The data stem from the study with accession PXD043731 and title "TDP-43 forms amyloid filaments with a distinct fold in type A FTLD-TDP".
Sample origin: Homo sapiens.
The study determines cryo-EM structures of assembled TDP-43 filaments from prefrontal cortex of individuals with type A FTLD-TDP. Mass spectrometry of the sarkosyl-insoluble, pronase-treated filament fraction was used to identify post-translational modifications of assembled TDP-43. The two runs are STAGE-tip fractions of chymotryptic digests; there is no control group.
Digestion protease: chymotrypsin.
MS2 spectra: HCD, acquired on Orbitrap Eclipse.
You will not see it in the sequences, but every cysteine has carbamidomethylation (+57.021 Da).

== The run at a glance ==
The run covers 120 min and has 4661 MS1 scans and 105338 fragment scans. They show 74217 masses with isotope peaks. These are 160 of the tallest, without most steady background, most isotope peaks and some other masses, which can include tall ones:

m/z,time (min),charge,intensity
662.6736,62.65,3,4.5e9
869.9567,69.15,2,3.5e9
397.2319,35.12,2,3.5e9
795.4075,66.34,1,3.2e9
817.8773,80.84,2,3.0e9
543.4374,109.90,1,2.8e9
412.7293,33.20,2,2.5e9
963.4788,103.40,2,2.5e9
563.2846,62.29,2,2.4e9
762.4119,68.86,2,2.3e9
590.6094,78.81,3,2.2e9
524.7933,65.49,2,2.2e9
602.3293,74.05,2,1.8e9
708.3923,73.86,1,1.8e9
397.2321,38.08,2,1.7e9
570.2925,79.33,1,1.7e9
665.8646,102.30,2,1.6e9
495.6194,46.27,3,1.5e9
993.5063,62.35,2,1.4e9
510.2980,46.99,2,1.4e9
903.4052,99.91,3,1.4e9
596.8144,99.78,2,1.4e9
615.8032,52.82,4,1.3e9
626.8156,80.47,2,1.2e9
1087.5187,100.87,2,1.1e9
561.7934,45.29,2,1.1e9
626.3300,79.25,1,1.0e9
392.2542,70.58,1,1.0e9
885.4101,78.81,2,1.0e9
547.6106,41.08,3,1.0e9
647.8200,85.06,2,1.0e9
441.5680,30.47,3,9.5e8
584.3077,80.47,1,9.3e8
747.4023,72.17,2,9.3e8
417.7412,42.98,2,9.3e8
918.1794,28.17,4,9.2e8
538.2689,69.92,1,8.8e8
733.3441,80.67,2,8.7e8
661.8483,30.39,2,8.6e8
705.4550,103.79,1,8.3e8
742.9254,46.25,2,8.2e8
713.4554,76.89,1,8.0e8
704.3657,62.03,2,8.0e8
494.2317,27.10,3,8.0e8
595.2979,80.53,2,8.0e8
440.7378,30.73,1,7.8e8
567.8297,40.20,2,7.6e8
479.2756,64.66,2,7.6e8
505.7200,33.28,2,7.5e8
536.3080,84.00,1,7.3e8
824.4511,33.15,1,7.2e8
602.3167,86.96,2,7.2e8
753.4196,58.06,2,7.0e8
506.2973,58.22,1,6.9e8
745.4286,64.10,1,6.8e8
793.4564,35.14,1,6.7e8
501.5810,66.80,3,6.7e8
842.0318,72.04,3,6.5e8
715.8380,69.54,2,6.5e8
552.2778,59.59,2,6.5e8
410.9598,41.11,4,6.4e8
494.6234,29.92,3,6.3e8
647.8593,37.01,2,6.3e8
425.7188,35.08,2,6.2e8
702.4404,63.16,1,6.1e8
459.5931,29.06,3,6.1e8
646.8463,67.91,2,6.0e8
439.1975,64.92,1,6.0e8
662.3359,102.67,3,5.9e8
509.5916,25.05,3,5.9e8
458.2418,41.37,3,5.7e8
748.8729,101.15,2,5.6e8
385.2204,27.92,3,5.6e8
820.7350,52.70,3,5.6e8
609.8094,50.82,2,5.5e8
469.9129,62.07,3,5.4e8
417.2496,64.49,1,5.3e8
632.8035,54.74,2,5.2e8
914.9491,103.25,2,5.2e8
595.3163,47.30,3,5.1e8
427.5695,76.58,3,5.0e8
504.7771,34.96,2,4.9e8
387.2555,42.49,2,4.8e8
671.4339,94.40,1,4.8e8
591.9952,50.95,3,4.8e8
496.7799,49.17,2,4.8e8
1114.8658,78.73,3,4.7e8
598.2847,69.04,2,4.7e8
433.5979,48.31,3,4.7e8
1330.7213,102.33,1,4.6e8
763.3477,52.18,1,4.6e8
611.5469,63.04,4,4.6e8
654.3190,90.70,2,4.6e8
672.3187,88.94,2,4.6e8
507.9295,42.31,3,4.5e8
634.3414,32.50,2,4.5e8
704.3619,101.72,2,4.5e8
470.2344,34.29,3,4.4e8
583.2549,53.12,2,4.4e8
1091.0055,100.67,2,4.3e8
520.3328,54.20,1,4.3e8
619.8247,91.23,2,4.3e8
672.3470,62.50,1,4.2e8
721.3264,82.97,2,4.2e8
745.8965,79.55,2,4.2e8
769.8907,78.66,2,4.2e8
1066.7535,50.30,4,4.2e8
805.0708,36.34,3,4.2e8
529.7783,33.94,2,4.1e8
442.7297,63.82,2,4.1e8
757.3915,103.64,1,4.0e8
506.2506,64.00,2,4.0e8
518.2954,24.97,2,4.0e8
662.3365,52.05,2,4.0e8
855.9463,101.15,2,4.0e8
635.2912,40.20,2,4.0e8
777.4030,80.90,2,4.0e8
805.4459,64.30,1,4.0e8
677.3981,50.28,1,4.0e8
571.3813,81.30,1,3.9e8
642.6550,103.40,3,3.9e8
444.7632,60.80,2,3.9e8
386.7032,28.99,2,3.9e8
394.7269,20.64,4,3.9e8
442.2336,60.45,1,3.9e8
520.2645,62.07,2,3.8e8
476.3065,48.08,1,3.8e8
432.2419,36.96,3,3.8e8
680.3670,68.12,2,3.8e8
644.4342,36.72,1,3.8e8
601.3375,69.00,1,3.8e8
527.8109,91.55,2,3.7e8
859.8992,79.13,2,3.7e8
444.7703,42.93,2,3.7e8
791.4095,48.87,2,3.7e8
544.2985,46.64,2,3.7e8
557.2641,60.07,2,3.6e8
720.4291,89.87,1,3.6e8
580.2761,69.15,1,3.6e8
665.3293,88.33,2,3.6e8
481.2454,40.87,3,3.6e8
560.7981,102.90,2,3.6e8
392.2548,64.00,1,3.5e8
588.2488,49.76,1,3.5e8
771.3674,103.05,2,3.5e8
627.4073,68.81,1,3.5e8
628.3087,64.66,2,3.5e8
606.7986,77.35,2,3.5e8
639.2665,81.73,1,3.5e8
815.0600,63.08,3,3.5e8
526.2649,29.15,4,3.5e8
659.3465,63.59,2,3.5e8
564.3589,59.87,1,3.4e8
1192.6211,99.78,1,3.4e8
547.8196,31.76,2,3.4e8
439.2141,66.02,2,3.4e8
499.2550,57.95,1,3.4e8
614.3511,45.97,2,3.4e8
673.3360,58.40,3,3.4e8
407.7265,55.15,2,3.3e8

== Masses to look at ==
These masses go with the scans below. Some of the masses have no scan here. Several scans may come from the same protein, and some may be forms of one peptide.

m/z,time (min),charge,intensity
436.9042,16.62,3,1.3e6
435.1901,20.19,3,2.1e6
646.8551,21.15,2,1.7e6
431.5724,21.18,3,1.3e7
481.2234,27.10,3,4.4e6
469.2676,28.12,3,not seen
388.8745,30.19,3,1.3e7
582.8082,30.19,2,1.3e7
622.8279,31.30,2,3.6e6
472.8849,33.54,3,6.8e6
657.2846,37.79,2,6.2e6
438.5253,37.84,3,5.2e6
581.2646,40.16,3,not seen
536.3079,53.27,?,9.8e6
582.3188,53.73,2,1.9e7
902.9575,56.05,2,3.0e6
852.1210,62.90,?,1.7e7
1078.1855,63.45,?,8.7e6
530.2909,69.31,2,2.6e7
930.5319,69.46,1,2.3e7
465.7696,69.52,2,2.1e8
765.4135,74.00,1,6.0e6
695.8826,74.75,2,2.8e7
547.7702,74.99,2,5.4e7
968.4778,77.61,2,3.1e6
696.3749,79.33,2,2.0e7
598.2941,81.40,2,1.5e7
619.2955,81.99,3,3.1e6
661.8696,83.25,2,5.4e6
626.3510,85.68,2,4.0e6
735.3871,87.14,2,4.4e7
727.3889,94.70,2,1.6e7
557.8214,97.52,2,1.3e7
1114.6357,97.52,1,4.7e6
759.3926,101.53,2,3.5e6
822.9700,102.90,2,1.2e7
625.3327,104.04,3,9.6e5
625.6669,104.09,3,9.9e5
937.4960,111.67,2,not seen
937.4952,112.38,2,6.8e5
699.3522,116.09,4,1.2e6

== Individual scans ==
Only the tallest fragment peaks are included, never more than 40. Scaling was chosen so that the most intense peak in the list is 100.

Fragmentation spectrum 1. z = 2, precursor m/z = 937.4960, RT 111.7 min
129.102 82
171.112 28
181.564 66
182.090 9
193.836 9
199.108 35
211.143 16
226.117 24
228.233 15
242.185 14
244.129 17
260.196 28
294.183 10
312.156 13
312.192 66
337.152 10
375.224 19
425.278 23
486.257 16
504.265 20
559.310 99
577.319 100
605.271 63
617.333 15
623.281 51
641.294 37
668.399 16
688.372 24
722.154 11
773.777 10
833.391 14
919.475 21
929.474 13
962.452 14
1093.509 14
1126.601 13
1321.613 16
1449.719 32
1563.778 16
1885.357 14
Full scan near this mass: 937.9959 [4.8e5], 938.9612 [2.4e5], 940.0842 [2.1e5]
Top hit: TPIIKDIMEDTIEDKL (99%)
Peak annotations: b3 (312.192) | b2 (199.108) | y12 (1449.719) | y2 (260.196) | a2 (171.112) | b4 (425.278) | y4 (504.265) | y3 (375.224) | y4-H2O (486.257) | b6 (668.399) | y11 (1321.613) | y9 (1093.509) | y2-H2O (242.185) | b3-H2O (294.183)

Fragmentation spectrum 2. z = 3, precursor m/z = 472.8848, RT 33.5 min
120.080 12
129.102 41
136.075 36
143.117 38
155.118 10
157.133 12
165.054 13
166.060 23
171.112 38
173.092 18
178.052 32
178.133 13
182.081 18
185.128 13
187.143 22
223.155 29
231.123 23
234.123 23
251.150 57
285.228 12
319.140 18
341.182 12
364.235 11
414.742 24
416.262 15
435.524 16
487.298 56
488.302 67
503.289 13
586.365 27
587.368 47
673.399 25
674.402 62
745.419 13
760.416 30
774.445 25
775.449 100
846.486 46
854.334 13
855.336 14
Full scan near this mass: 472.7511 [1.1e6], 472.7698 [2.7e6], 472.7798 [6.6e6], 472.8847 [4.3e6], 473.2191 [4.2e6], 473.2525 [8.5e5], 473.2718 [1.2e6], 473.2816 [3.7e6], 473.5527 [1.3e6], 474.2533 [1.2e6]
Top hit: LHLAEDCMKHY (90%)
Peak annotations: b2 (251.150) | imm. Y (136.075) | a2 (223.155) | y2 (319.140) | y1 (182.081) | b3 (364.235)

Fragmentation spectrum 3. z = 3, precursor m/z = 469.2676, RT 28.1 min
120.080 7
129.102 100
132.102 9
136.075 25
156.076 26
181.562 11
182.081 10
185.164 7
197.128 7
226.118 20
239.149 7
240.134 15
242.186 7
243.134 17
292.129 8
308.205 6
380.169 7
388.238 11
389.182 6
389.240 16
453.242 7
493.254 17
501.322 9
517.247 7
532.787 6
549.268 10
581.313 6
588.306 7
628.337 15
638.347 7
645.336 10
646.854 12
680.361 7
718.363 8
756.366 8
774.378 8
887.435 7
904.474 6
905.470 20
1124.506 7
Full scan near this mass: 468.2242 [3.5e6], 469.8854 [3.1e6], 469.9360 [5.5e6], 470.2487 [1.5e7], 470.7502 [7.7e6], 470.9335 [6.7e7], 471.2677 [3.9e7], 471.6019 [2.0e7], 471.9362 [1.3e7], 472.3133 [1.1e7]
Top hit: LKKMPQYQKEL (99%)
Peak annotations: imm. Y (136.075) | y7 (905.470) | y2-H2O (243.134) | y3 (389.240) | y10^2+ (646.854) | int. KKM (388.238) | int. PQYQK (645.336) | int. YQKE (549.268) | b4 (501.322) | y1 (132.102) | int. PQYQKE (774.378) | y7^2+ (453.242) | y5 (680.361) | b2 (242.186) | y10-NH3^2+ (638.347) | int. PQY (389.182)

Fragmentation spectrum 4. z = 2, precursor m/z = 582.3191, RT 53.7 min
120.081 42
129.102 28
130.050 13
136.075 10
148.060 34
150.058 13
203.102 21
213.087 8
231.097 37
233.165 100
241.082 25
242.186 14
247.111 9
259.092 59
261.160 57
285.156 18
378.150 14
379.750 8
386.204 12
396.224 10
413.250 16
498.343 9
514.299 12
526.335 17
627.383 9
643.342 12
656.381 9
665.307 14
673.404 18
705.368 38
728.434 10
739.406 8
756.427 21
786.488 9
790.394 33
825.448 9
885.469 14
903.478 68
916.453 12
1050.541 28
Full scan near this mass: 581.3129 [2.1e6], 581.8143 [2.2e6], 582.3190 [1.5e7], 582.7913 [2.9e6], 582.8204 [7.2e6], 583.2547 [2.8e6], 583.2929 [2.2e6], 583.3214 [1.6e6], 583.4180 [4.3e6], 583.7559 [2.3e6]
Top hit: IFLKNGITEE (99%)
Peak annotations: a2 (233.165) | y8 (903.478) | y2-H2O (259.092) | b2 (261.160) | imm. F (120.081) | int. TE (231.097) | y1 (148.060) | y7 (790.394) | y9 (1050.541) | int. TE-CO (203.102) | b6 (673.404) | int. NGI (285.156) | int. LKNG (413.250) | y8-H2O (885.469) | int. LK (242.186) | y3 (378.150) | y1-H2O (130.050) | int. NGIT (386.204) | b6-NH3 (656.381) | b7 (786.488) | int. TE-H2O (213.087)

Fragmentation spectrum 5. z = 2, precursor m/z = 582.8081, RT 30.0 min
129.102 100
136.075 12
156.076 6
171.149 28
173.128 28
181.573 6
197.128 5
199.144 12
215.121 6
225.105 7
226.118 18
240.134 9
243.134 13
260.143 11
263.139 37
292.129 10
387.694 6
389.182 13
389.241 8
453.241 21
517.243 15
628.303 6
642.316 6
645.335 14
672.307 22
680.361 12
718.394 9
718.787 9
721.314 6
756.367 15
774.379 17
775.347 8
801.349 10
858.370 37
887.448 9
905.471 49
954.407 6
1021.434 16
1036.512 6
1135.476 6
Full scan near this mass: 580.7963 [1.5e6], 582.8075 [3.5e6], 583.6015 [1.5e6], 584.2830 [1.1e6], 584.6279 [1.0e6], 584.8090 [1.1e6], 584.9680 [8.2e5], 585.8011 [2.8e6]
Against scan 3, this peptide measures about 241.18 Da lighter. Shared peaks include scan 3's y3, y5, y7 and y7^2+. Moved by the same mass: that scan's b4 to 260.143 (b2 here).
Top hit: KMPQYQKEL (99%)
Peak annotations: y7 (905.471) | y7^2+ (453.241) | int. PQYQKE (774.379) | int. PQYQ (517.243) | int. PQYQK (645.335) | int. PQY (389.182) | b4^2+ (243.134) | imm. Y (136.075) | y5 (680.361) | b2 (260.143) | b7-NH3 (887.448) | y3 (389.241) | y8 (1036.512)

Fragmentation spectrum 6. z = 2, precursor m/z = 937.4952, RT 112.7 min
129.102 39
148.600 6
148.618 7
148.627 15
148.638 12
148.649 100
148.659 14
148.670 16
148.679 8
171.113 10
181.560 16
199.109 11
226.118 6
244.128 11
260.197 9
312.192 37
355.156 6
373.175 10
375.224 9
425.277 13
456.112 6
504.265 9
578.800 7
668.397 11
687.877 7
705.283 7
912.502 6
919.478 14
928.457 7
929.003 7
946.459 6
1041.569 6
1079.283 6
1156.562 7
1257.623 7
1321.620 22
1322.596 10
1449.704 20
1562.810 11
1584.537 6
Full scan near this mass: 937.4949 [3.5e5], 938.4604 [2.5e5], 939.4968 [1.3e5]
Same precursor as scan 1. The peaks in common include that scan's b3, b4, b6, y2, y3, y4, y11 and y12.
Top hit: TPIIKDIMEDTIEDKL (99%)
Peak annotations: b3 (312.192) | y11 (1321.620) | y12 (1449.704) | b4 (425.277) | b6 (668.397) | b2 (199.109) | y13 (1562.810) | int. EDK (373.175) | a2 (171.113) | y2 (260.197) | y3 (375.224) | y4 (504.265) | b11 (1257.623) | b10^2+ (578.800) | b9 (1041.569)

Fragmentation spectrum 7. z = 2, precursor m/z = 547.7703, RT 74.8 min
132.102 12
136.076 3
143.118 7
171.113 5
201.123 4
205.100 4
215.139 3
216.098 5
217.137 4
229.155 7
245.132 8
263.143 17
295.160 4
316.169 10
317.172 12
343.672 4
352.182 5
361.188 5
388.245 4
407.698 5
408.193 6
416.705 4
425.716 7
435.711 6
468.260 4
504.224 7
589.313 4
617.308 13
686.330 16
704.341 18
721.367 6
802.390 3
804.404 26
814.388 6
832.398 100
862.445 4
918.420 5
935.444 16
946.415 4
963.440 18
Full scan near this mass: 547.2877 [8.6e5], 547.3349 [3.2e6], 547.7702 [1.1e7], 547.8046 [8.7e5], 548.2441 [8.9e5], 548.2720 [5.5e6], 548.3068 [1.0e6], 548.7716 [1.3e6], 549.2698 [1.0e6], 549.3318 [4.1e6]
Top hit: TMRDLSQML (99%)
Peak annotations: b7 (832.398) | a7 (804.404) | b8 (963.440) | b6 (704.341) | y2 (263.143) | a8 (935.444) | b6-H2O (686.330) | b5 (617.308) | y1 (132.102) | y2-H2O (245.132) | b4 (504.224) | b7-H2O (814.388) | b7-NH3^2+ (408.193) | b7-H2O^2+ (407.698) | int. SQ (216.098) | int. LS (201.123) | b6-H2O^2+ (343.672) | b8-NH3 (946.415) | a2 (205.100) | a5 (589.313) | b7^2+ (416.705) | y7 (862.445)

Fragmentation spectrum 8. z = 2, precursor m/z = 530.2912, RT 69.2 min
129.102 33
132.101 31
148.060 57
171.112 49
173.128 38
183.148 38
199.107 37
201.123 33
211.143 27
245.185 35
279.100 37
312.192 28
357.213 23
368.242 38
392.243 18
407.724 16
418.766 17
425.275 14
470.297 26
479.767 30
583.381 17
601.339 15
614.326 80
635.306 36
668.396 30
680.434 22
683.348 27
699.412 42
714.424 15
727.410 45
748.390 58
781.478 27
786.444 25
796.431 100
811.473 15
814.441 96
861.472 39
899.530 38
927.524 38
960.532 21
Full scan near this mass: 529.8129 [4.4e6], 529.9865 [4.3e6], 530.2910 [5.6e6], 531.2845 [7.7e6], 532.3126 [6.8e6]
Against scan 6, the neutral mass is about 814.41 Da lighter. The peaks in common include scan 6's b2, b3, b4 and b6. Shifted by that mass: scan 6's y12 to 635.306 (y5 here), y13 to 748.390 (y6 here).
Top hit: TPIIKDIME (99%)
Peak annotations: y6 (748.390) | y1 (148.060) | a2 (171.112) | y7 (861.472) | b2 (199.107) | y2 (279.100) | y5 (635.306) | y8^2+ (479.767) | b6 (668.396) | b3 (312.192) | b7 (781.478) | int. IIKD (470.297) | int. IKD (357.213) | int. PIIKDI (680.434) | b4 (425.275)

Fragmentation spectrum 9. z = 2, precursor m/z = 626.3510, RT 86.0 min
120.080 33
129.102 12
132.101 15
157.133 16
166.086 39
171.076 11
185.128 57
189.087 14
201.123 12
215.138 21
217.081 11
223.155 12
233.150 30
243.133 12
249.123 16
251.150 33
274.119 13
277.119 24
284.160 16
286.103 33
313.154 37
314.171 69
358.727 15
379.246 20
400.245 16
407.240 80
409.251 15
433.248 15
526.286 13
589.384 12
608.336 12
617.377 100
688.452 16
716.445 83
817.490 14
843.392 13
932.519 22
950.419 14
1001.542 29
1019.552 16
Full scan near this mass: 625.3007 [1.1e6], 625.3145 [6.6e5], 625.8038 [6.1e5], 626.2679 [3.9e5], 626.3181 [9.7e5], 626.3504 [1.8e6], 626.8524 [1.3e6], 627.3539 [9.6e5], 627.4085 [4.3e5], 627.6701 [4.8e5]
Top hit: HLGVPIVTDSTL (99%)
Peak annotations: b6 (617.377) | b7 (716.445) | b4 (407.240) | b2 (251.150) | y2 (233.150) | y10 (1001.542) | b9 (932.519) | y2-H2O (215.138) | a4 (379.246) | a7 (688.452) | b10 (1019.552) | b8-H2O^2+ (400.245) | b7^2+ (358.727) | y1 (132.101) | b8^2+ (409.251) | int. ST (189.087) | b8 (817.490) | int. PIVTD (526.286) | int. VT (201.123) | a2 (223.155) | a6 (589.384) | int. TD (217.081) | int. ST-H2O (171.076)

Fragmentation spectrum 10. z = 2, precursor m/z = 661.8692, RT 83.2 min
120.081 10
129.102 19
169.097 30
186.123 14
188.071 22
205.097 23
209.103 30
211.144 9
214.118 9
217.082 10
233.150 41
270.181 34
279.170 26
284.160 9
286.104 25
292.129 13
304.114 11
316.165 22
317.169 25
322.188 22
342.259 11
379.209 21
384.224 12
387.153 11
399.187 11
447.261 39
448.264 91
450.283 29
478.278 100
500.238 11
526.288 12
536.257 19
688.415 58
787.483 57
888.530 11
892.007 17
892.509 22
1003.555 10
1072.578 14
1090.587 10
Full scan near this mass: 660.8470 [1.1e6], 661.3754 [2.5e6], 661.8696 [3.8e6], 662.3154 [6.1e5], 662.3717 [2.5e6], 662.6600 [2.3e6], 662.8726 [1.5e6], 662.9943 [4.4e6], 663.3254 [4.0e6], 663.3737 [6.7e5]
Against scan 9, this peptide measures about 71.04 Da heavier. Shared peaks include scan 9's y2. Moved by the same mass: that scan's b2 to 322.188 (b3 here), b4 to 478.278 (b5 here), b6 to 688.415 (b7 here), b7 to 787.483 (b8 here), b8 to 888.530 (b9 here).
Top hit: AHLGVPIVTDSTL (99%)
Peak annotations: b5 (478.278) | b7 (688.415) | b8 (787.483) | y2 (233.150) | int. LGV (270.181) | b2 (209.103) | a5 (450.283) | int. TDS-H2O (286.104) | b3 (322.188) | b4 (379.209) | y5 (536.257) | b11-H2O (1072.578) | int. PIVTD (526.288) | b9 (888.530) | int. TDS (304.114) | b11 (1090.587) | b10 (1003.555) | int. TD (217.082) | int. PI (211.144)

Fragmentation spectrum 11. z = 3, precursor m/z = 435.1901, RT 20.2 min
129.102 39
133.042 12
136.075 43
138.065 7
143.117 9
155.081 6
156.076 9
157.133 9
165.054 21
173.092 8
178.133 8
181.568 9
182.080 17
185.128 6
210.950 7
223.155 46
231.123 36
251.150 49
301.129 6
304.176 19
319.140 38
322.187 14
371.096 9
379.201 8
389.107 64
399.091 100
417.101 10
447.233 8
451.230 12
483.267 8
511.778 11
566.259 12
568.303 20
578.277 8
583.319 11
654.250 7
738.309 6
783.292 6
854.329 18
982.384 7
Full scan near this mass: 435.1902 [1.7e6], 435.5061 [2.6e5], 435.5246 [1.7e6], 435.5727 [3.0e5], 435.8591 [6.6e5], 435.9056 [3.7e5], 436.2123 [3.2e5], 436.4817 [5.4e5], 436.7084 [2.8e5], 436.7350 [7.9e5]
Compared with scan 2, the neutral mass is about 113.08 Da lighter. The peaks in common include scan 2's y1 and y2. Moved by the same mass: that scan's b3 to 251.150 (b2 here).
Top hit: HLAEDCMKHY (99%)
Peak annotations: b2 (251.150) | a2 (223.155) | imm. Y (136.075) | y2 (319.140) | b3-H2O (304.176) | y1 (182.080) | b3 (322.187) | b4 (451.230) | imm. C(cam) (133.042) | b5 (566.259) | y3 (447.233) | y4 (578.277) | y7 (982.384) | y5 (738.309) | y2-H2O (301.129)

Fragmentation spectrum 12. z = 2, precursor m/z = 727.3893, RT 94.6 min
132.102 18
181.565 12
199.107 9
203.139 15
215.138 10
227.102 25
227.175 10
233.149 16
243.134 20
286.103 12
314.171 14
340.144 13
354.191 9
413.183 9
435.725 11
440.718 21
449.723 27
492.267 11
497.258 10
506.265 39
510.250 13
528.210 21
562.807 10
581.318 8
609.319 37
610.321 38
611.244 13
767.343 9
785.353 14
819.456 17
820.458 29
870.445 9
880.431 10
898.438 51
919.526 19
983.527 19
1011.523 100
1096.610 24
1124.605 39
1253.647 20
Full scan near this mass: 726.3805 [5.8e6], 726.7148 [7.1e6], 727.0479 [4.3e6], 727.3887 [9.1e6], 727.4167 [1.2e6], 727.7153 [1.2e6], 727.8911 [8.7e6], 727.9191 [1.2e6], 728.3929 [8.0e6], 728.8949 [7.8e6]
Relative to scan 10, the neutral mass is about 131.04 Da heavier. Shared peaks include that scan's y2. Moved by the same mass: that scan's b2 to 340.144 (b3 here), b4 to 510.250 (b5 here), b5 to 609.319 (b6 here), b7 to 819.456 (b8 here).
Top hit: MAHLGVPIVTDSTL (90%)
Peak annotations: b6 (609.319) | y1 (132.102) | b8 (819.456) | y2 (233.149) | b3 (340.144) | b5 (510.250) | y2-H2O (215.138)

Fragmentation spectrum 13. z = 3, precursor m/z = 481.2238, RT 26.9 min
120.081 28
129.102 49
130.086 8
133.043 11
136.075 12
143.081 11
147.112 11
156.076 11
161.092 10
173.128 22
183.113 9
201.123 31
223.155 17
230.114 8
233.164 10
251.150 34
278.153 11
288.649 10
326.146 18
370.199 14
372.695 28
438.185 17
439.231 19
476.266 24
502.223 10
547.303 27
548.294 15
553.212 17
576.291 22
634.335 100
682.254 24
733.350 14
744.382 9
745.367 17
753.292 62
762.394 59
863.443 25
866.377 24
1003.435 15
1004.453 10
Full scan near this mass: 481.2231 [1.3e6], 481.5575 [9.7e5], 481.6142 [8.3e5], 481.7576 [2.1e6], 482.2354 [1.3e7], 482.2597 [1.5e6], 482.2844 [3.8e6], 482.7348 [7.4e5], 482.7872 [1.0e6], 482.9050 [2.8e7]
Top hit: STHLHLAEDCMK (99%)
Peak annotations: y6 (753.292) | y1-H2O (129.102) | y5 (682.254) | y7 (866.377) | b5 (576.291) | b4 (439.231) | b3 (326.146) | y3 (438.185) | y4 (553.212) | y8 (1003.435) | a5 (548.294) | y2 (278.153) | imm. C(cam) (133.043) | y1 (147.112) | y8^2+ (502.223) | a2 (161.092) | b5^2+ (288.649) | y1-NH3 (130.086)

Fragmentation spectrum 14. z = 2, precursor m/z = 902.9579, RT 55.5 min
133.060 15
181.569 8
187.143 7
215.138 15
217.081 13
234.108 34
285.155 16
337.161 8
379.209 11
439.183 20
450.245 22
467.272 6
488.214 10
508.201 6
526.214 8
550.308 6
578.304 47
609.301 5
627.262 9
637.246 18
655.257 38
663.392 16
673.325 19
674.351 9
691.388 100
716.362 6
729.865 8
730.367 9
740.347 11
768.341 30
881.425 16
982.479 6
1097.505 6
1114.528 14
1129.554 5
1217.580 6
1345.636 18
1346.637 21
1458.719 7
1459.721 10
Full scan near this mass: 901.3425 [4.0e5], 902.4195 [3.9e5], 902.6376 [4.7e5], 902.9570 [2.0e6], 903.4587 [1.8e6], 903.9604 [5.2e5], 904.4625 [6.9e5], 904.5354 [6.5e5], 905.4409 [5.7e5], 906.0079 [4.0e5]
Top hit: IQHAQIPPEDSEIITN (99%)
Peak annotations: b6 (691.388) | b5 (578.304) | int. PPEDSE (655.257) | y2 (234.108) | b4 (450.245) | b12 M+1 (1346.637) | int. PPED (439.183) | b12^2+ (673.325) | b12 (1345.636) | a6 (663.392) | int. IT (215.138) | y1 (133.060) | y10 (1114.528) | y2-NH3 (217.081) | b3 (379.209) | b13 M+1 (1459.721) | b13^2+ M+1 (730.367) | int. PPEDS (526.214) | int. QHA (337.161) | b13^2+ (729.865) | b13 (1458.719) | int. IT-CO (187.143) | y10-NH3 (1097.505) | a5 (550.308) | b10 (1129.554)

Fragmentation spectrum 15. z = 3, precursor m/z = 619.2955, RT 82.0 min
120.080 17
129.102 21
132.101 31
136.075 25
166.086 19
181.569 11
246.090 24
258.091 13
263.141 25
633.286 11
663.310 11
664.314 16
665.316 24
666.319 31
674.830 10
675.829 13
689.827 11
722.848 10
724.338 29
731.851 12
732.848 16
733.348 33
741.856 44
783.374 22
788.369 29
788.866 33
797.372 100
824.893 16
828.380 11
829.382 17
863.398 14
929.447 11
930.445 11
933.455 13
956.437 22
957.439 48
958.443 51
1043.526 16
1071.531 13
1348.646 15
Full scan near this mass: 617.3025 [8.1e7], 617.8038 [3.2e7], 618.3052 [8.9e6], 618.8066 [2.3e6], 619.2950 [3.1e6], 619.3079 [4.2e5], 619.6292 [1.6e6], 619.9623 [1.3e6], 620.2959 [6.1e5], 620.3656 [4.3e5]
Against scan 7, the neutral mass is about 761.34 Da heavier. Shared peaks include that scan's y1 and y2. Moved by the same mass, divided by the ion's charge: that scan's b7^2+ to 797.372 (b14^2+ here).
Top hit: MNTGEKTTMRDLSQML (90%)
Peak annotations: b14^2+ (797.372) | b14-NH3^2+ (788.866) | b13^2+ (733.348) | y1 (132.101) | b14-H2O^2+ (788.369) | b13-H2O^2+ (724.338) | y2 (263.141) | b2 (246.090) | b8 (863.398) | b11^2+ (633.286) | b12^2+ (689.827)

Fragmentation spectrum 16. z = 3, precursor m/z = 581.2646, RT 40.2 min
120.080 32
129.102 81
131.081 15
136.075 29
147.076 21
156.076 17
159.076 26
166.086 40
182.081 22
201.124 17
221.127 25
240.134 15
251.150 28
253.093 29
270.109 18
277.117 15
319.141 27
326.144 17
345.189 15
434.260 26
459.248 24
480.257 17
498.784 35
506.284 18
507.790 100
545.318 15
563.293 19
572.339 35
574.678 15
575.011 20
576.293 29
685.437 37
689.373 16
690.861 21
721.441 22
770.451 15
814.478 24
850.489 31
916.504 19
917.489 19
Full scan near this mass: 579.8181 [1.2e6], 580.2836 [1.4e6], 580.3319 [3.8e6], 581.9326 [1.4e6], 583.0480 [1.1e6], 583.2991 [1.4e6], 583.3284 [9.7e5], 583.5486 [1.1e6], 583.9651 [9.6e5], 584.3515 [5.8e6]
Against scan 2, this peptide measures about 325.14 Da heavier. Recurring here: that scan's y1 and y2. Shifted by that mass: that scan's b2 to 576.293 (b5 here), b3 to 689.373 (b6 here).
Top hit: STHLHLAEDCMKHY (90%)
Peak annotations: imm. Y (136.075) | b5 (576.293) | y2 (319.141) | y1 (182.081) | b3 (326.144) | b6 (689.373) | b6^2+ (345.189)

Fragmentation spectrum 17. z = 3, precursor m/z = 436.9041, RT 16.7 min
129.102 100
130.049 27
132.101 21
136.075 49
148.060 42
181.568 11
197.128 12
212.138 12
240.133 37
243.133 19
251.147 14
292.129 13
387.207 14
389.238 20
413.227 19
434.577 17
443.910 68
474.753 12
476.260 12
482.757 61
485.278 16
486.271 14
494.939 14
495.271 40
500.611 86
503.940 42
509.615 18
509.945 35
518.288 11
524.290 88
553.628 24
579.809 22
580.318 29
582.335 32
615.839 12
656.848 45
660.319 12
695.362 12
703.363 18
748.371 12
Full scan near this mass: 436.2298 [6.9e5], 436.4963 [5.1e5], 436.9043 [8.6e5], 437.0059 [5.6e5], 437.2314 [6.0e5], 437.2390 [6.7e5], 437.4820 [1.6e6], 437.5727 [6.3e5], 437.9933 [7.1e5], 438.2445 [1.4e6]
Top hit: KKM[Oxidation]PQYQKEL (90%)
Peak annotations: b2^2+ (129.102) | imm. Y (136.075) | y1 (132.101) | y3 (389.238) | y2-H2O (243.133) | b3-NH3 (387.207) | b4^2+ (251.147)

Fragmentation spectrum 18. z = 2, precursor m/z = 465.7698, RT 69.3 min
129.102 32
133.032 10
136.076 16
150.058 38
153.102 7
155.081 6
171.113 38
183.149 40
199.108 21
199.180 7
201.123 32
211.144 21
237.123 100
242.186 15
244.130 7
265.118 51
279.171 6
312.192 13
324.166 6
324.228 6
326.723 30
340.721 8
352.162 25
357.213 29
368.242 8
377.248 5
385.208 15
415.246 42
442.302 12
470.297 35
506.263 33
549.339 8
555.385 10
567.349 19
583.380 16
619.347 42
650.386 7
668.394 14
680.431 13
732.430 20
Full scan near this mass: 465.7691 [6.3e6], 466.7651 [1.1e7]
Against scan 8, the neutral mass is about 129.04 Da lighter. Shared peaks include that scan's b2, b3 and b6. Moved by the same mass, divided by the ion's charge: scan 8's y2 to 150.058 (y1 here), y5 to 506.263 (y4 here), y6 to 619.347 (y5 here), y7 to 732.430 (y6 here), y8^2+ to 415.246 (y7^2+ here).
Top hit: TPIIKDIM (99%)
Peak annotations: y7^2+ (415.246) | y5 (619.347) | y1 (150.058) | a2 (171.113) | int. IIKD (470.297) | y4 (506.263) | int. IKD (357.213) | b2 (199.108) | y6 (732.430) | int. PIIKD (567.349) | b6 (668.394) | int. PIIKDI (680.431) | b3 (312.192) | b6-H2O (650.386) | int. PII (324.228)

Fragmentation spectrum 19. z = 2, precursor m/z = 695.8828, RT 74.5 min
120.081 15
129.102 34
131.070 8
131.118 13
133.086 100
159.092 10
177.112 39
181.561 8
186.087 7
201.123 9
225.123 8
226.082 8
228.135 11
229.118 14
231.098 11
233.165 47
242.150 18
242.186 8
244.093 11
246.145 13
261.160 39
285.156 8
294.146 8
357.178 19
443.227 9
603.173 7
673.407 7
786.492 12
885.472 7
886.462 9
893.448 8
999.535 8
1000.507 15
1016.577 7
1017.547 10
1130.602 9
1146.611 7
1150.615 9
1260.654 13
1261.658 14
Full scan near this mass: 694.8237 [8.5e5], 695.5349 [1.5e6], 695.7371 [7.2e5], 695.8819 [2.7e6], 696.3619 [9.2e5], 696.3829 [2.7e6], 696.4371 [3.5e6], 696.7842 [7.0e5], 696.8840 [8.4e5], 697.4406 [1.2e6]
Against scan 4, the neutral mass is about 227.13 Da heavier. The peaks in common include scan 4's b2, b6 and b7. Moved by the same mass: that scan's y8 to 1130.602 (y10 here).
Top hit: IFLKNGITEENL (90%)
Peak annotations: a2 (233.165) | b2 (261.160) | y3-H2O (357.178) | imm. F (120.081) | y9-NH3 (1000.507) | y2-NH3 (229.118) | y11-NH3 M+1 (1261.658) | y11-NH3 (1260.654) | y2 (246.145) | b7 (786.492) | y2-H2O (228.135) | y10 (1130.602) | int. NGI (285.156) | b9-NH3 (999.535) | b6 (673.407) | b9 (1016.577)

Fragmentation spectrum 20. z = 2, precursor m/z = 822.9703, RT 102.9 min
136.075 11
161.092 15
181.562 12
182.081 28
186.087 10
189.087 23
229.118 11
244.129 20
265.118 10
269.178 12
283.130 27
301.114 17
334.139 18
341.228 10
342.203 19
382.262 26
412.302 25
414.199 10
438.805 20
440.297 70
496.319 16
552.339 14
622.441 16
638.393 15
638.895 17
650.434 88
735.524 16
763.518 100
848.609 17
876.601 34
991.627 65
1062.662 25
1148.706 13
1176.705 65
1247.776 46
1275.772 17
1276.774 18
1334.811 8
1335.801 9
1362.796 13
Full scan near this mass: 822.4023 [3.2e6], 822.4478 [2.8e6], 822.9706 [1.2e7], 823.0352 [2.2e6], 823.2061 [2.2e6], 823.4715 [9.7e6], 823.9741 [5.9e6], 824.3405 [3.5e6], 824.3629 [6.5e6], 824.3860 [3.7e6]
Top hit: RAIVPILLDANVSTY (99%)
Peak annotations: b7 (763.518) | b6 (650.434) | b4 (440.297) | b9 (991.627) | b11 (1176.705) | a12 (1247.776) | b8 (876.601) | y1 (182.081) | y2 (283.130) | b7^2+ (382.262) | b10 (1062.662) | a4 (412.302) | int. ST (189.087) | b8^2+ (438.805) | int. LLD (342.203) | b12 M+1 (1276.774) | a8 (848.609) | b12 (1275.772) | b12^2+ M+1 (638.895) | int. DAN (301.114) | a6 (622.441) | a7 (735.524) | b9^2+ (496.319) | int. ST-CO (161.092) | b12^2+ (638.393) | int. PILLD (552.339) | b13 (1362.796) | a11 (1148.706) | int. LD (229.118) | imm. Y (136.075) | int. AN (186.087) | b3 (341.228) | y2-H2O (265.118) | int. LDAN (414.199) | a13 (1334.811)

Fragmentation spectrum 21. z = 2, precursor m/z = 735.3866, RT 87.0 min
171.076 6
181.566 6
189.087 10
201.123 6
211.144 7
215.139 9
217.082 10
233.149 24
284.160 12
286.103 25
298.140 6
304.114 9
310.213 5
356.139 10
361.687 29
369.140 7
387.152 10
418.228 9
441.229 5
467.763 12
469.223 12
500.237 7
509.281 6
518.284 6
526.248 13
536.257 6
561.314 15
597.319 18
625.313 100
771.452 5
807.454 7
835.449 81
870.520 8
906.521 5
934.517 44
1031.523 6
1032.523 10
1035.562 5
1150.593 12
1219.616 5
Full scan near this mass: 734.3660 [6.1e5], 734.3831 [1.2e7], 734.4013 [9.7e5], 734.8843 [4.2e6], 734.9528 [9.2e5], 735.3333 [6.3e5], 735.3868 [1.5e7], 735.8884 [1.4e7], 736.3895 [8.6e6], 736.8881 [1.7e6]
Compared with scan 12, this peptide measures about 15.99 Da heavier. Shared peaks include that scan's y2. Shifted by that mass: that scan's b3 to 356.139, b5 to 526.248, b6 to 625.313, b8 to 835.449.
Top hit: M[Oxidation]AHLGVPIVTDSTL (95%)
Peak annotations: b6 (625.313) | b8 (835.449) | b9 (934.517) | b7^2+ (361.687) | int. TDS-H2O (286.103) | y2 (233.149) | a6 (597.319) | b6-CH4SO (561.314) | b5 (526.248) | b9^2+ (467.763) | b11 (1150.593) | b4 (469.223) | int. ST (189.087) | int. TD (217.082) | b3 (356.139) | y2-H2O (215.139) | b8^2+ (418.228) | int. TDS (304.114) | b9-CH4SO (870.520) | int. PI (211.144) | a8 (807.454) | b10^2+ (518.284) | int. ST-H2O (171.076) | b10-H2O^2+ (509.281) | int. VT (201.123) | y5 (536.257) | int. VPI (310.213) | b12-H2O (1219.616) | a4 (441.229) | b8-CH4SO (771.452) | a9 (906.521) | b10 (1035.562)

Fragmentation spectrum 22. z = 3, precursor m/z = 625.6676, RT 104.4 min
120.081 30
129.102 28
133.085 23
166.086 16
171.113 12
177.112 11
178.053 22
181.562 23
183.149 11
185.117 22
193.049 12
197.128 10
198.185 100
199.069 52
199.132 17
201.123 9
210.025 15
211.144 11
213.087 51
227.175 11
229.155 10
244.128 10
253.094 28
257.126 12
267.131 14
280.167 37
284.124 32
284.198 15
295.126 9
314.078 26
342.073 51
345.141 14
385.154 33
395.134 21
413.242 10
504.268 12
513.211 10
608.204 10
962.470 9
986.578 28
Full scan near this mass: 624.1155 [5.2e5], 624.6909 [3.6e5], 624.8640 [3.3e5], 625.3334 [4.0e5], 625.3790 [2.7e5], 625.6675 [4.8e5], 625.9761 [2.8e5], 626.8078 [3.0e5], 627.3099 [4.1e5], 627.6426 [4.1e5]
Top hit: TPIIKDIMEDTIEDKL as its M+1 isotope (50%) / anything else (50%)
Peak annotations: a3 (284.198) | a2 (171.113) | y4 (504.268) | y4-NH3^2+ (244.128) | y8 (962.470)

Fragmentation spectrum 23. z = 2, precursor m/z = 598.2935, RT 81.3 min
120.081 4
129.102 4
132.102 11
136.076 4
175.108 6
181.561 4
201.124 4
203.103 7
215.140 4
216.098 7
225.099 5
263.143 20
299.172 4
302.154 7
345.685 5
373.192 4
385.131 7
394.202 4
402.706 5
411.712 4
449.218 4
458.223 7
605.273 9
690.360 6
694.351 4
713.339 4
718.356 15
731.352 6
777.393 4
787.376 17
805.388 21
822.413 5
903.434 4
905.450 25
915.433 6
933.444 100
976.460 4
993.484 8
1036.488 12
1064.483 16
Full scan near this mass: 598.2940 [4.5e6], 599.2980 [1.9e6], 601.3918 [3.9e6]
Against scan 7, this peptide measures about 101.05 Da heavier. Shared peaks include that scan's y1 and y2. Moved by the same mass: that scan's b4 to 605.273 (b5 here), b5 to 718.356 (b6 here), b6 to 805.388 (b7 here), b7 to 933.444 (b8 here), b8 to 1064.483 (b9 here).
Top hit: TTMRDLSQML (99%)
Peak annotations: b8 (933.444) | a8 (905.450) | b7 (805.388) | y2 (263.143) | b7-H2O (787.376) | b9 (1064.483) | b6 (718.356) | a9 (1036.488) | y1 (132.102) | b5 (605.273) | y8 (993.484) | b8-H2O^2+ (458.223) | int. SQ (216.098) | b2 (203.103) | b8-H2O (915.433) | a6 (690.360) | a2 (175.108) | y8-NH3 (976.460) | int. LS (201.124) | y3-H2O (373.192) | a7 (777.393)

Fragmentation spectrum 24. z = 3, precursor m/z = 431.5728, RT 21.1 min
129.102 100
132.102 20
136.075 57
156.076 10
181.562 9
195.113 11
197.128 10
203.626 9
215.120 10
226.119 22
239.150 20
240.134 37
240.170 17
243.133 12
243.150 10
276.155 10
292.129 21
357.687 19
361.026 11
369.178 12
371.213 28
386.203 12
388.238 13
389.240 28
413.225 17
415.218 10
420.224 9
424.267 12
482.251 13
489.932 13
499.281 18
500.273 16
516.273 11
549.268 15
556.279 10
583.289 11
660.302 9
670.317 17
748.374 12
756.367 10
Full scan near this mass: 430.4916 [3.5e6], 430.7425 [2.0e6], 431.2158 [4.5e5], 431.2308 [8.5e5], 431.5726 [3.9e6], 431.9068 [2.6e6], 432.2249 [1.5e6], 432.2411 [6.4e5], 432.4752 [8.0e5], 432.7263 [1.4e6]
Against scan 17, this peptide measures about 15.99 Da lighter. Recurring here: scan 17's b2^2+, y1 and y3. Moved by the same mass, divided by the ion's charge: that scan's b4^2+ to 243.150.
Top hit: KKMPQYQKEL (99%)
Peak annotations: b2^2+ (129.102) | imm. Y (136.075) | y3 (389.240) | b3-NH3 (371.213) | int. PQ (226.119) | int. QY (292.129) | y1 (132.102) | y4-H2O (499.281) | b2-NH3 (240.170) | y4-NH3 (500.273) | int. YQKE (549.268) | b3 (388.238) | y2-H2O (243.133) | int. QKE (386.203) | b4^2+ (243.150) | int. YQK (420.224)

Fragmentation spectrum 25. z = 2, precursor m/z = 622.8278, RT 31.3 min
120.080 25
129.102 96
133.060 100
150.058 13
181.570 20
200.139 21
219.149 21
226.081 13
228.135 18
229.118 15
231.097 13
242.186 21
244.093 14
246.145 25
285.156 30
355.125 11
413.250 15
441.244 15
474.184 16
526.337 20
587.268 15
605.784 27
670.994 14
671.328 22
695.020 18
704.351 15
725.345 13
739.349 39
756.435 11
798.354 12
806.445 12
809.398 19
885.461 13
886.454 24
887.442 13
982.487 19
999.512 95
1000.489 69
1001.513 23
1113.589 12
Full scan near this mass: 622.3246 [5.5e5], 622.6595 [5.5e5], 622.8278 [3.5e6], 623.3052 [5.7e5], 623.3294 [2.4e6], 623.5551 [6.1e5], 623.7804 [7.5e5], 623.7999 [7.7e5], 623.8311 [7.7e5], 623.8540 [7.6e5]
Top hit: LKNGITEENLN (99%)
Peak annotations: y1 (133.060) | b9 (999.512) | int. NGI (285.156) | y2 (246.145) | b2 (242.186) | b5 (526.337) | b9-NH3 (982.487) | y2-H2O (228.135) | int. TEEN (474.184) | b4 (413.250) | y2-NH3 (229.118) | b8 (885.461) | b7 (756.435)

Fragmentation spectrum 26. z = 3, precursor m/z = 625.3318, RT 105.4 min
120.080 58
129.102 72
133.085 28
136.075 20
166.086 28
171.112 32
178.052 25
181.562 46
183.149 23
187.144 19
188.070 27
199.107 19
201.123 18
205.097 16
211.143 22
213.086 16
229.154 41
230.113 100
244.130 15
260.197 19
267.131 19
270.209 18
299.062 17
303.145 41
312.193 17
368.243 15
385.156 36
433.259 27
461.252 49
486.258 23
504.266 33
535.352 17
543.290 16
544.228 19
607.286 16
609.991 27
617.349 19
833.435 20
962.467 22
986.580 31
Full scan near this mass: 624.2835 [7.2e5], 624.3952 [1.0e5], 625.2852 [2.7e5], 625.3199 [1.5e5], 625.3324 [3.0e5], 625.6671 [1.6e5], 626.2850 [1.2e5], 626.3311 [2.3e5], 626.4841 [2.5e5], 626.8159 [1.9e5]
The same neutral mass as scan 6, at another charge, but 7 min earlier. Recurring here: scan 6's b2, b3, y2 and y4.
Top hit: TPIIKDIMEDTIEDKL (90%)
Peak annotations: y4 (504.266) | a2 (171.112) | y4-H2O (486.258) | y8 (962.467) | y5 (617.349) | b2 (199.107) | y2 (260.197) | b3 (312.193)

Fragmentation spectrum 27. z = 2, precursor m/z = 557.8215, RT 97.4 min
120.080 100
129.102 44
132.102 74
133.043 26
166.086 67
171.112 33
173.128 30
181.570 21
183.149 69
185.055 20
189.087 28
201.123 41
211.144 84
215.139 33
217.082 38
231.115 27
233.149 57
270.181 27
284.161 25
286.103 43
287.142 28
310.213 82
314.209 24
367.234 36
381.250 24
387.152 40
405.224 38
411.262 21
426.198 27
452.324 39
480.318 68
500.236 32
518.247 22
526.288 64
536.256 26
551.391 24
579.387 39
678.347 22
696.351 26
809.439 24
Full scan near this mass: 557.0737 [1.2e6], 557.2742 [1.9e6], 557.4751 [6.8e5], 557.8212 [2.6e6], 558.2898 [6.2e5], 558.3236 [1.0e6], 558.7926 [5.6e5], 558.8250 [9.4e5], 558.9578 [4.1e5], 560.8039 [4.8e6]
Relative to scan 9, the neutral mass is about 137.06 Da lighter. The peaks in common include scan 9's y1 and y2. Shifted by that mass: scan 9's b4 to 270.181 (b3 here), b6 to 480.318 (b5 here), b7 to 579.387 (b6 here).
Top hit: LGVPIVTDSTL (99%)
Peak annotations: int. VPI (310.213) | y1 (132.102) | b5 (480.318) | int. PIVTD (526.288) | y2 (233.149) | a5 (452.324) | b6 (579.387) | b4 (367.234) | b2 (171.112) | y2-H2O (215.139) | b3 (270.181) | y5 (536.256) | a6 (551.391) | int. IVT (314.209) | y5-H2O (518.247) | int. PIVT (411.262)

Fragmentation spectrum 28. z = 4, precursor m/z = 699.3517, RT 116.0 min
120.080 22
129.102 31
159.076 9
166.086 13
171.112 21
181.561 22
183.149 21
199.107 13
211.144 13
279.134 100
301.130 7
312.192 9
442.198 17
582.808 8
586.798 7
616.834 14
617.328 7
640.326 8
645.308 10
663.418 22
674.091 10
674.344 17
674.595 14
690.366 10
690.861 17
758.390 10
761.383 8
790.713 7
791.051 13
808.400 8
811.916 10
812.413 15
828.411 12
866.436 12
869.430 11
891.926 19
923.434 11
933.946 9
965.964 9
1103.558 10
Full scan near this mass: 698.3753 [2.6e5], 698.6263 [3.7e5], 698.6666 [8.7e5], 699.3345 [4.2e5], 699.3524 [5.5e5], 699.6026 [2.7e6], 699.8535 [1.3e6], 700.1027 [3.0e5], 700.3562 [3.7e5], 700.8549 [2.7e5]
Top hit: TPIIKDIM[Oxidation]EDTIEDKLDTKHYPY (99%)
Peak annotations: y2 (279.134) | a2 (171.112) | int. PI-CO (183.149) | y22^4+ M+1 (674.344) | y3 (442.198) | y13^2+ M+1 (812.413) | y22^4+ M+2 (674.595) | y19^3+ M+1 (791.051) | b2 (199.107) | int. PI (211.144) | y20^3+ (828.411) | y7 (923.434) | y14^2+ (869.430) | b13^2+ (758.390) | y13^2+ (811.916) | y22^4+ (674.091) | y15^2+ (933.946) | b3 (312.192) | y10^2+ (640.326) | y6 (808.400) | y9^2+ (582.808) | y12^2+ (761.383) | y19^3+ (790.713) | int. HY (301.130) | b10^2+ (586.798)

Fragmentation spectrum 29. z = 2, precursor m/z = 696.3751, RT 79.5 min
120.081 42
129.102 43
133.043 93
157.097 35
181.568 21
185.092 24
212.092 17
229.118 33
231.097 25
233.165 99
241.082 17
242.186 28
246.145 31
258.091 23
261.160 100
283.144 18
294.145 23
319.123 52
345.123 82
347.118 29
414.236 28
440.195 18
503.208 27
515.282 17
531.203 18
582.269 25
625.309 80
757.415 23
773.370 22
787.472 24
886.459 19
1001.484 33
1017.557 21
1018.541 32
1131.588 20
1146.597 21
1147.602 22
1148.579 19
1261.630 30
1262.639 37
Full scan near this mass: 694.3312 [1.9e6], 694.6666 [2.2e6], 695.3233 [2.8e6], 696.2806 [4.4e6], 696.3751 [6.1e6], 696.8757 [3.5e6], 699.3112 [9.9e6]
Against scan 19, this peptide measures about 0.98 Da heavier. Shared peaks include that scan's b2 and y2. Shifted by that mass: scan 19's b7 to 787.472, b9 to 1017.557, y10 to 1131.588.
Top hit: IFLKN[Deamidated]GITEENL (70%) / anything else (30%)
Peak annotations: b2 (261.160) | a2 (233.165) | imm. F (120.081) | y11-NH3 M+1 (1262.639) | y9-NH3 (1001.484) | y2-NH3 (229.118) | y2 (246.145) | y11-NH3 (1261.630) | int. LKN[Deamidated]G (414.236) | b7 (787.472) | b10 M+1 (1147.602) | b10 (1146.597) | b9 (1017.557) | y10 (1131.588)

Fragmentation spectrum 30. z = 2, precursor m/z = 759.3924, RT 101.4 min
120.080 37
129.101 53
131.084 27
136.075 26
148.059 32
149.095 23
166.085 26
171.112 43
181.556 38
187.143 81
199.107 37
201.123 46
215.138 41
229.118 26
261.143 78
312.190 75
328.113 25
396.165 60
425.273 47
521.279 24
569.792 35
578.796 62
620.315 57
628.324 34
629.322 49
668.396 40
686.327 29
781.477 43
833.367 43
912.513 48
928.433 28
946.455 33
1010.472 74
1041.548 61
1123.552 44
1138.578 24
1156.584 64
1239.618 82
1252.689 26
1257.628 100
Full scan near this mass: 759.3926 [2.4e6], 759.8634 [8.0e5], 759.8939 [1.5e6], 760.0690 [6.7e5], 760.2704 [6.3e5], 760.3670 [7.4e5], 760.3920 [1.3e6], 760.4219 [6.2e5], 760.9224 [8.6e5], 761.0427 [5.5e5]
Relative to scan 26, this peptide measures about 356.20 Da lighter. Shared peaks include that scan's b2 and b3. Moved by the same mass: that scan's y4 to 148.059 (y1 here), y5 to 261.143 (y2 here).
Top hit: TPIIKDIMEDTIE (99%)
Peak annotations: b11 (1257.628) | b11-H2O (1239.618) | int. TI-CO (187.143) | y2 (261.143) | b3 (312.190) | b10 (1156.584) | b10^2+ (578.796) | b9 (1041.548) | b11-H2O^2+ (620.315) | b11^2+ (629.322) | b8 (912.513) | b4 (425.273) | int. DI-CO (201.123) | a2 (171.112) | b7 (781.477) | int. TI (215.138) | b6 (668.396) | b2 (199.107) | b10-H2O^2+ (569.792) | y1 (148.059) | int. DI (229.118) | b9^2+ (521.279) | b10-H2O (1138.578)

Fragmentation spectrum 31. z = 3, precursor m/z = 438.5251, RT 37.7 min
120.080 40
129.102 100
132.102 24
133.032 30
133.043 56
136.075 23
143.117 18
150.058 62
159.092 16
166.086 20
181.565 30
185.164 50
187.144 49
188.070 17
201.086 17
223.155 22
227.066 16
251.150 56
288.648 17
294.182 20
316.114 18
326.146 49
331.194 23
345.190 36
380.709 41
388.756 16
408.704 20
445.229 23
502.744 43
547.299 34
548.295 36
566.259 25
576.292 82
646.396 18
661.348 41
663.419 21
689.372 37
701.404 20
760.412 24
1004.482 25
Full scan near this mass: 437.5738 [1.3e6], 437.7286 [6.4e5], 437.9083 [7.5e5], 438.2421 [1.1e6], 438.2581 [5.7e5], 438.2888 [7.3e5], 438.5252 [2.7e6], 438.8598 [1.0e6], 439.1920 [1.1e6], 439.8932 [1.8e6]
Compared with scan 13, the neutral mass is about 128.10 Da lighter. Shared peaks include scan 13's b3, b5 and b5^2+. Shifted by that mass: that scan's y2 to 150.058 (y1 here).
Top hit: STHLHLAEDCM (99%)
Peak annotations: b5 (576.292) | y1 (150.058) | imm. C(cam) (133.043) | b3 (326.146) | b9^2+ (502.744) | b7^2+ (380.709) | b6 (689.372) | b6^2+ (345.190) | a5 (548.295) | b9 (1004.482) | b7 (760.412) | b8^2+ (445.229) | int. AED (316.114) | b5^2+ (288.648)

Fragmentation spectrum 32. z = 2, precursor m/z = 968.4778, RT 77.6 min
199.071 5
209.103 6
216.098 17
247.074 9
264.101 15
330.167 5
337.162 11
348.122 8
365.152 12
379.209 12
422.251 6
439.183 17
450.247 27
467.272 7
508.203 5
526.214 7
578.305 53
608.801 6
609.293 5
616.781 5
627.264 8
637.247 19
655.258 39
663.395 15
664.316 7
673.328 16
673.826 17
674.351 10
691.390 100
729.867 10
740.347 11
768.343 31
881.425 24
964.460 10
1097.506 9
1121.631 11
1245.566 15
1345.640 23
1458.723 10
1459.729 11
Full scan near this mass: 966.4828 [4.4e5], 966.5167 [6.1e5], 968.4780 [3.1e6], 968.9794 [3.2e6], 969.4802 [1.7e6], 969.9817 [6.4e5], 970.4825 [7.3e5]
Against scan 14, this peptide measures about 131.04 Da heavier. Shared peaks include scan 14's b3, b4, b5, b6, b12, b12^2+, b13 and b13^2+. Moved by the same mass: scan 14's y1 to 264.101 (y2 here), y2 to 365.152 (y3 here), y10 to 1245.566 (y11 here).
Top hit: IQHAQIPPEDSEIITNM (99%)
Peak annotations: b6 (691.390) | b5 (578.305) | int. PPEDSE (655.258) | b4 (450.247) | b12 (1345.640) | int. PPED (439.183) | b12^2+ M+1 (673.826) | int. TN (216.098) | b12^2+ (673.328) | y2 (264.101) | a6 (663.395) | y11 (1245.566) | b3 (379.209) | y3 (365.152) | b13 M+1 (1459.729) | int. QHA (337.162) | b13 (1458.723) | b13^2+ (729.867) | y2-NH3 (247.074) | y3-NH3 (348.122) | int. PPEDS (526.214) | b12-H2O^2+ (664.316) | a4 (422.251) | int. HA (209.103) | b11^2+ (608.801) | int. SEI (330.167)

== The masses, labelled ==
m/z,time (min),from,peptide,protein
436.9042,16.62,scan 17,KKM[Oxidation]PQYQKEL,STXBP1 (or a close relative)
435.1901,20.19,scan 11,HLAEDCMKHY,STXBP1
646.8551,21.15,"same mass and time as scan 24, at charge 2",KKMPQYQKEL,STXBP1 (or a close relative)
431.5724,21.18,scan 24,KKMPQYQKEL,STXBP1 (or a close relative)
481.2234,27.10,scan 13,STHLHLAEDCMK,STXBP1
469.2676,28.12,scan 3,LKKMPQYQKEL,STXBP1 (or a close relative)
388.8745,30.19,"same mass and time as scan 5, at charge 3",KMPQYQKEL,STXBP1 (or a close relative)
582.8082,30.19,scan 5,KMPQYQKEL,STXBP1 (or a close relative)
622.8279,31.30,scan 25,LKNGITEENLN,STXBP1
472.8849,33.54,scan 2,LHLAEDCMKHY,STXBP1
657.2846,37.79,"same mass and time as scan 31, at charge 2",STHLHLAEDCM,STXBP1
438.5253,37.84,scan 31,STHLHLAEDCM,STXBP1
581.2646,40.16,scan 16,STHLHLAEDCMKHY,STXBP1
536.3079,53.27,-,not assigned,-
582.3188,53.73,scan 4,IFLKNGITEE,STXBP1
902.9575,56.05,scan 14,IQHAQIPPEDSEIITN,STXBP1
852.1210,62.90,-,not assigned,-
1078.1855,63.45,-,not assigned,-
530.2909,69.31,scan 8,TPIIKDIME,STXBP1
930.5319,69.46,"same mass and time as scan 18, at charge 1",TPIIKDIM,STXBP1
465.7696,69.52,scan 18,TPIIKDIM,STXBP1
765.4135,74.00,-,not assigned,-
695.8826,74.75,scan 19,IFLKNGITEENL,STXBP1
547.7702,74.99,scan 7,TMRDLSQML,STXBP1
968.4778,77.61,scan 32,IQHAQIPPEDSEIITNM,STXBP1
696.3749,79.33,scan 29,IFLKN[Deamidated]GITEENL (uncertain),"STXBP1, if the peptide is right"
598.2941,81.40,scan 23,TTMRDLSQML,STXBP1
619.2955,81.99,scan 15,MNTGEKTTMRDLSQML,STXBP1
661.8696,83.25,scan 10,AHLGVPIVTDSTL,STXBP1
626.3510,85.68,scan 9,HLGVPIVTDSTL,STXBP1
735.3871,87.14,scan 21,M[Oxidation]AHLGVPIVTDSTL,STXBP1
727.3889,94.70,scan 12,MAHLGVPIVTDSTL,STXBP1
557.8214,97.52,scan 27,LGVPIVTDSTL,STXBP1
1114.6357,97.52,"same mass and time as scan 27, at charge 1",LGVPIVTDSTL,STXBP1
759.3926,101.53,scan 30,TPIIKDIMEDTIE,STXBP1
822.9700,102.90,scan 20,RAIVPILLDANVSTY,STXBP1
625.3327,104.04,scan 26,TPIIKDIMEDTIEDKL,STXBP1
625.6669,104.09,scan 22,TPIIKDIMEDTIEDKL as its M+1 isotope (only a guess),"STXBP1, if the peptide is right"
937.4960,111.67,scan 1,TPIIKDIMEDTIEDKL,STXBP1
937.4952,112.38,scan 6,TPIIKDIMEDTIEDKL,STXBP1
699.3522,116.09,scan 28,TPIIKDIM[Oxidation]EDTIEDKLDTKHYPY,STXBP1

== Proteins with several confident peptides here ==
- Scans 1, 2, 3, 4, 5, 6, 7, 8, 9, 10, 11, 12, 13, 14, 15, 16, 17, 18, 19, 20, 21, 23, 24, 25, 26, 27, 28, 30, 31 and 32: 26 peptides of Syntaxin-binding protein 1 (STXBP1, P61764). These scans cover residues 316-341, 345-358, 388-402, 412-424, 427-456 and 479-501 of its 594 residues. 3 of the peptides could also come from a close relative. Scans 22 and 29 may belong here too.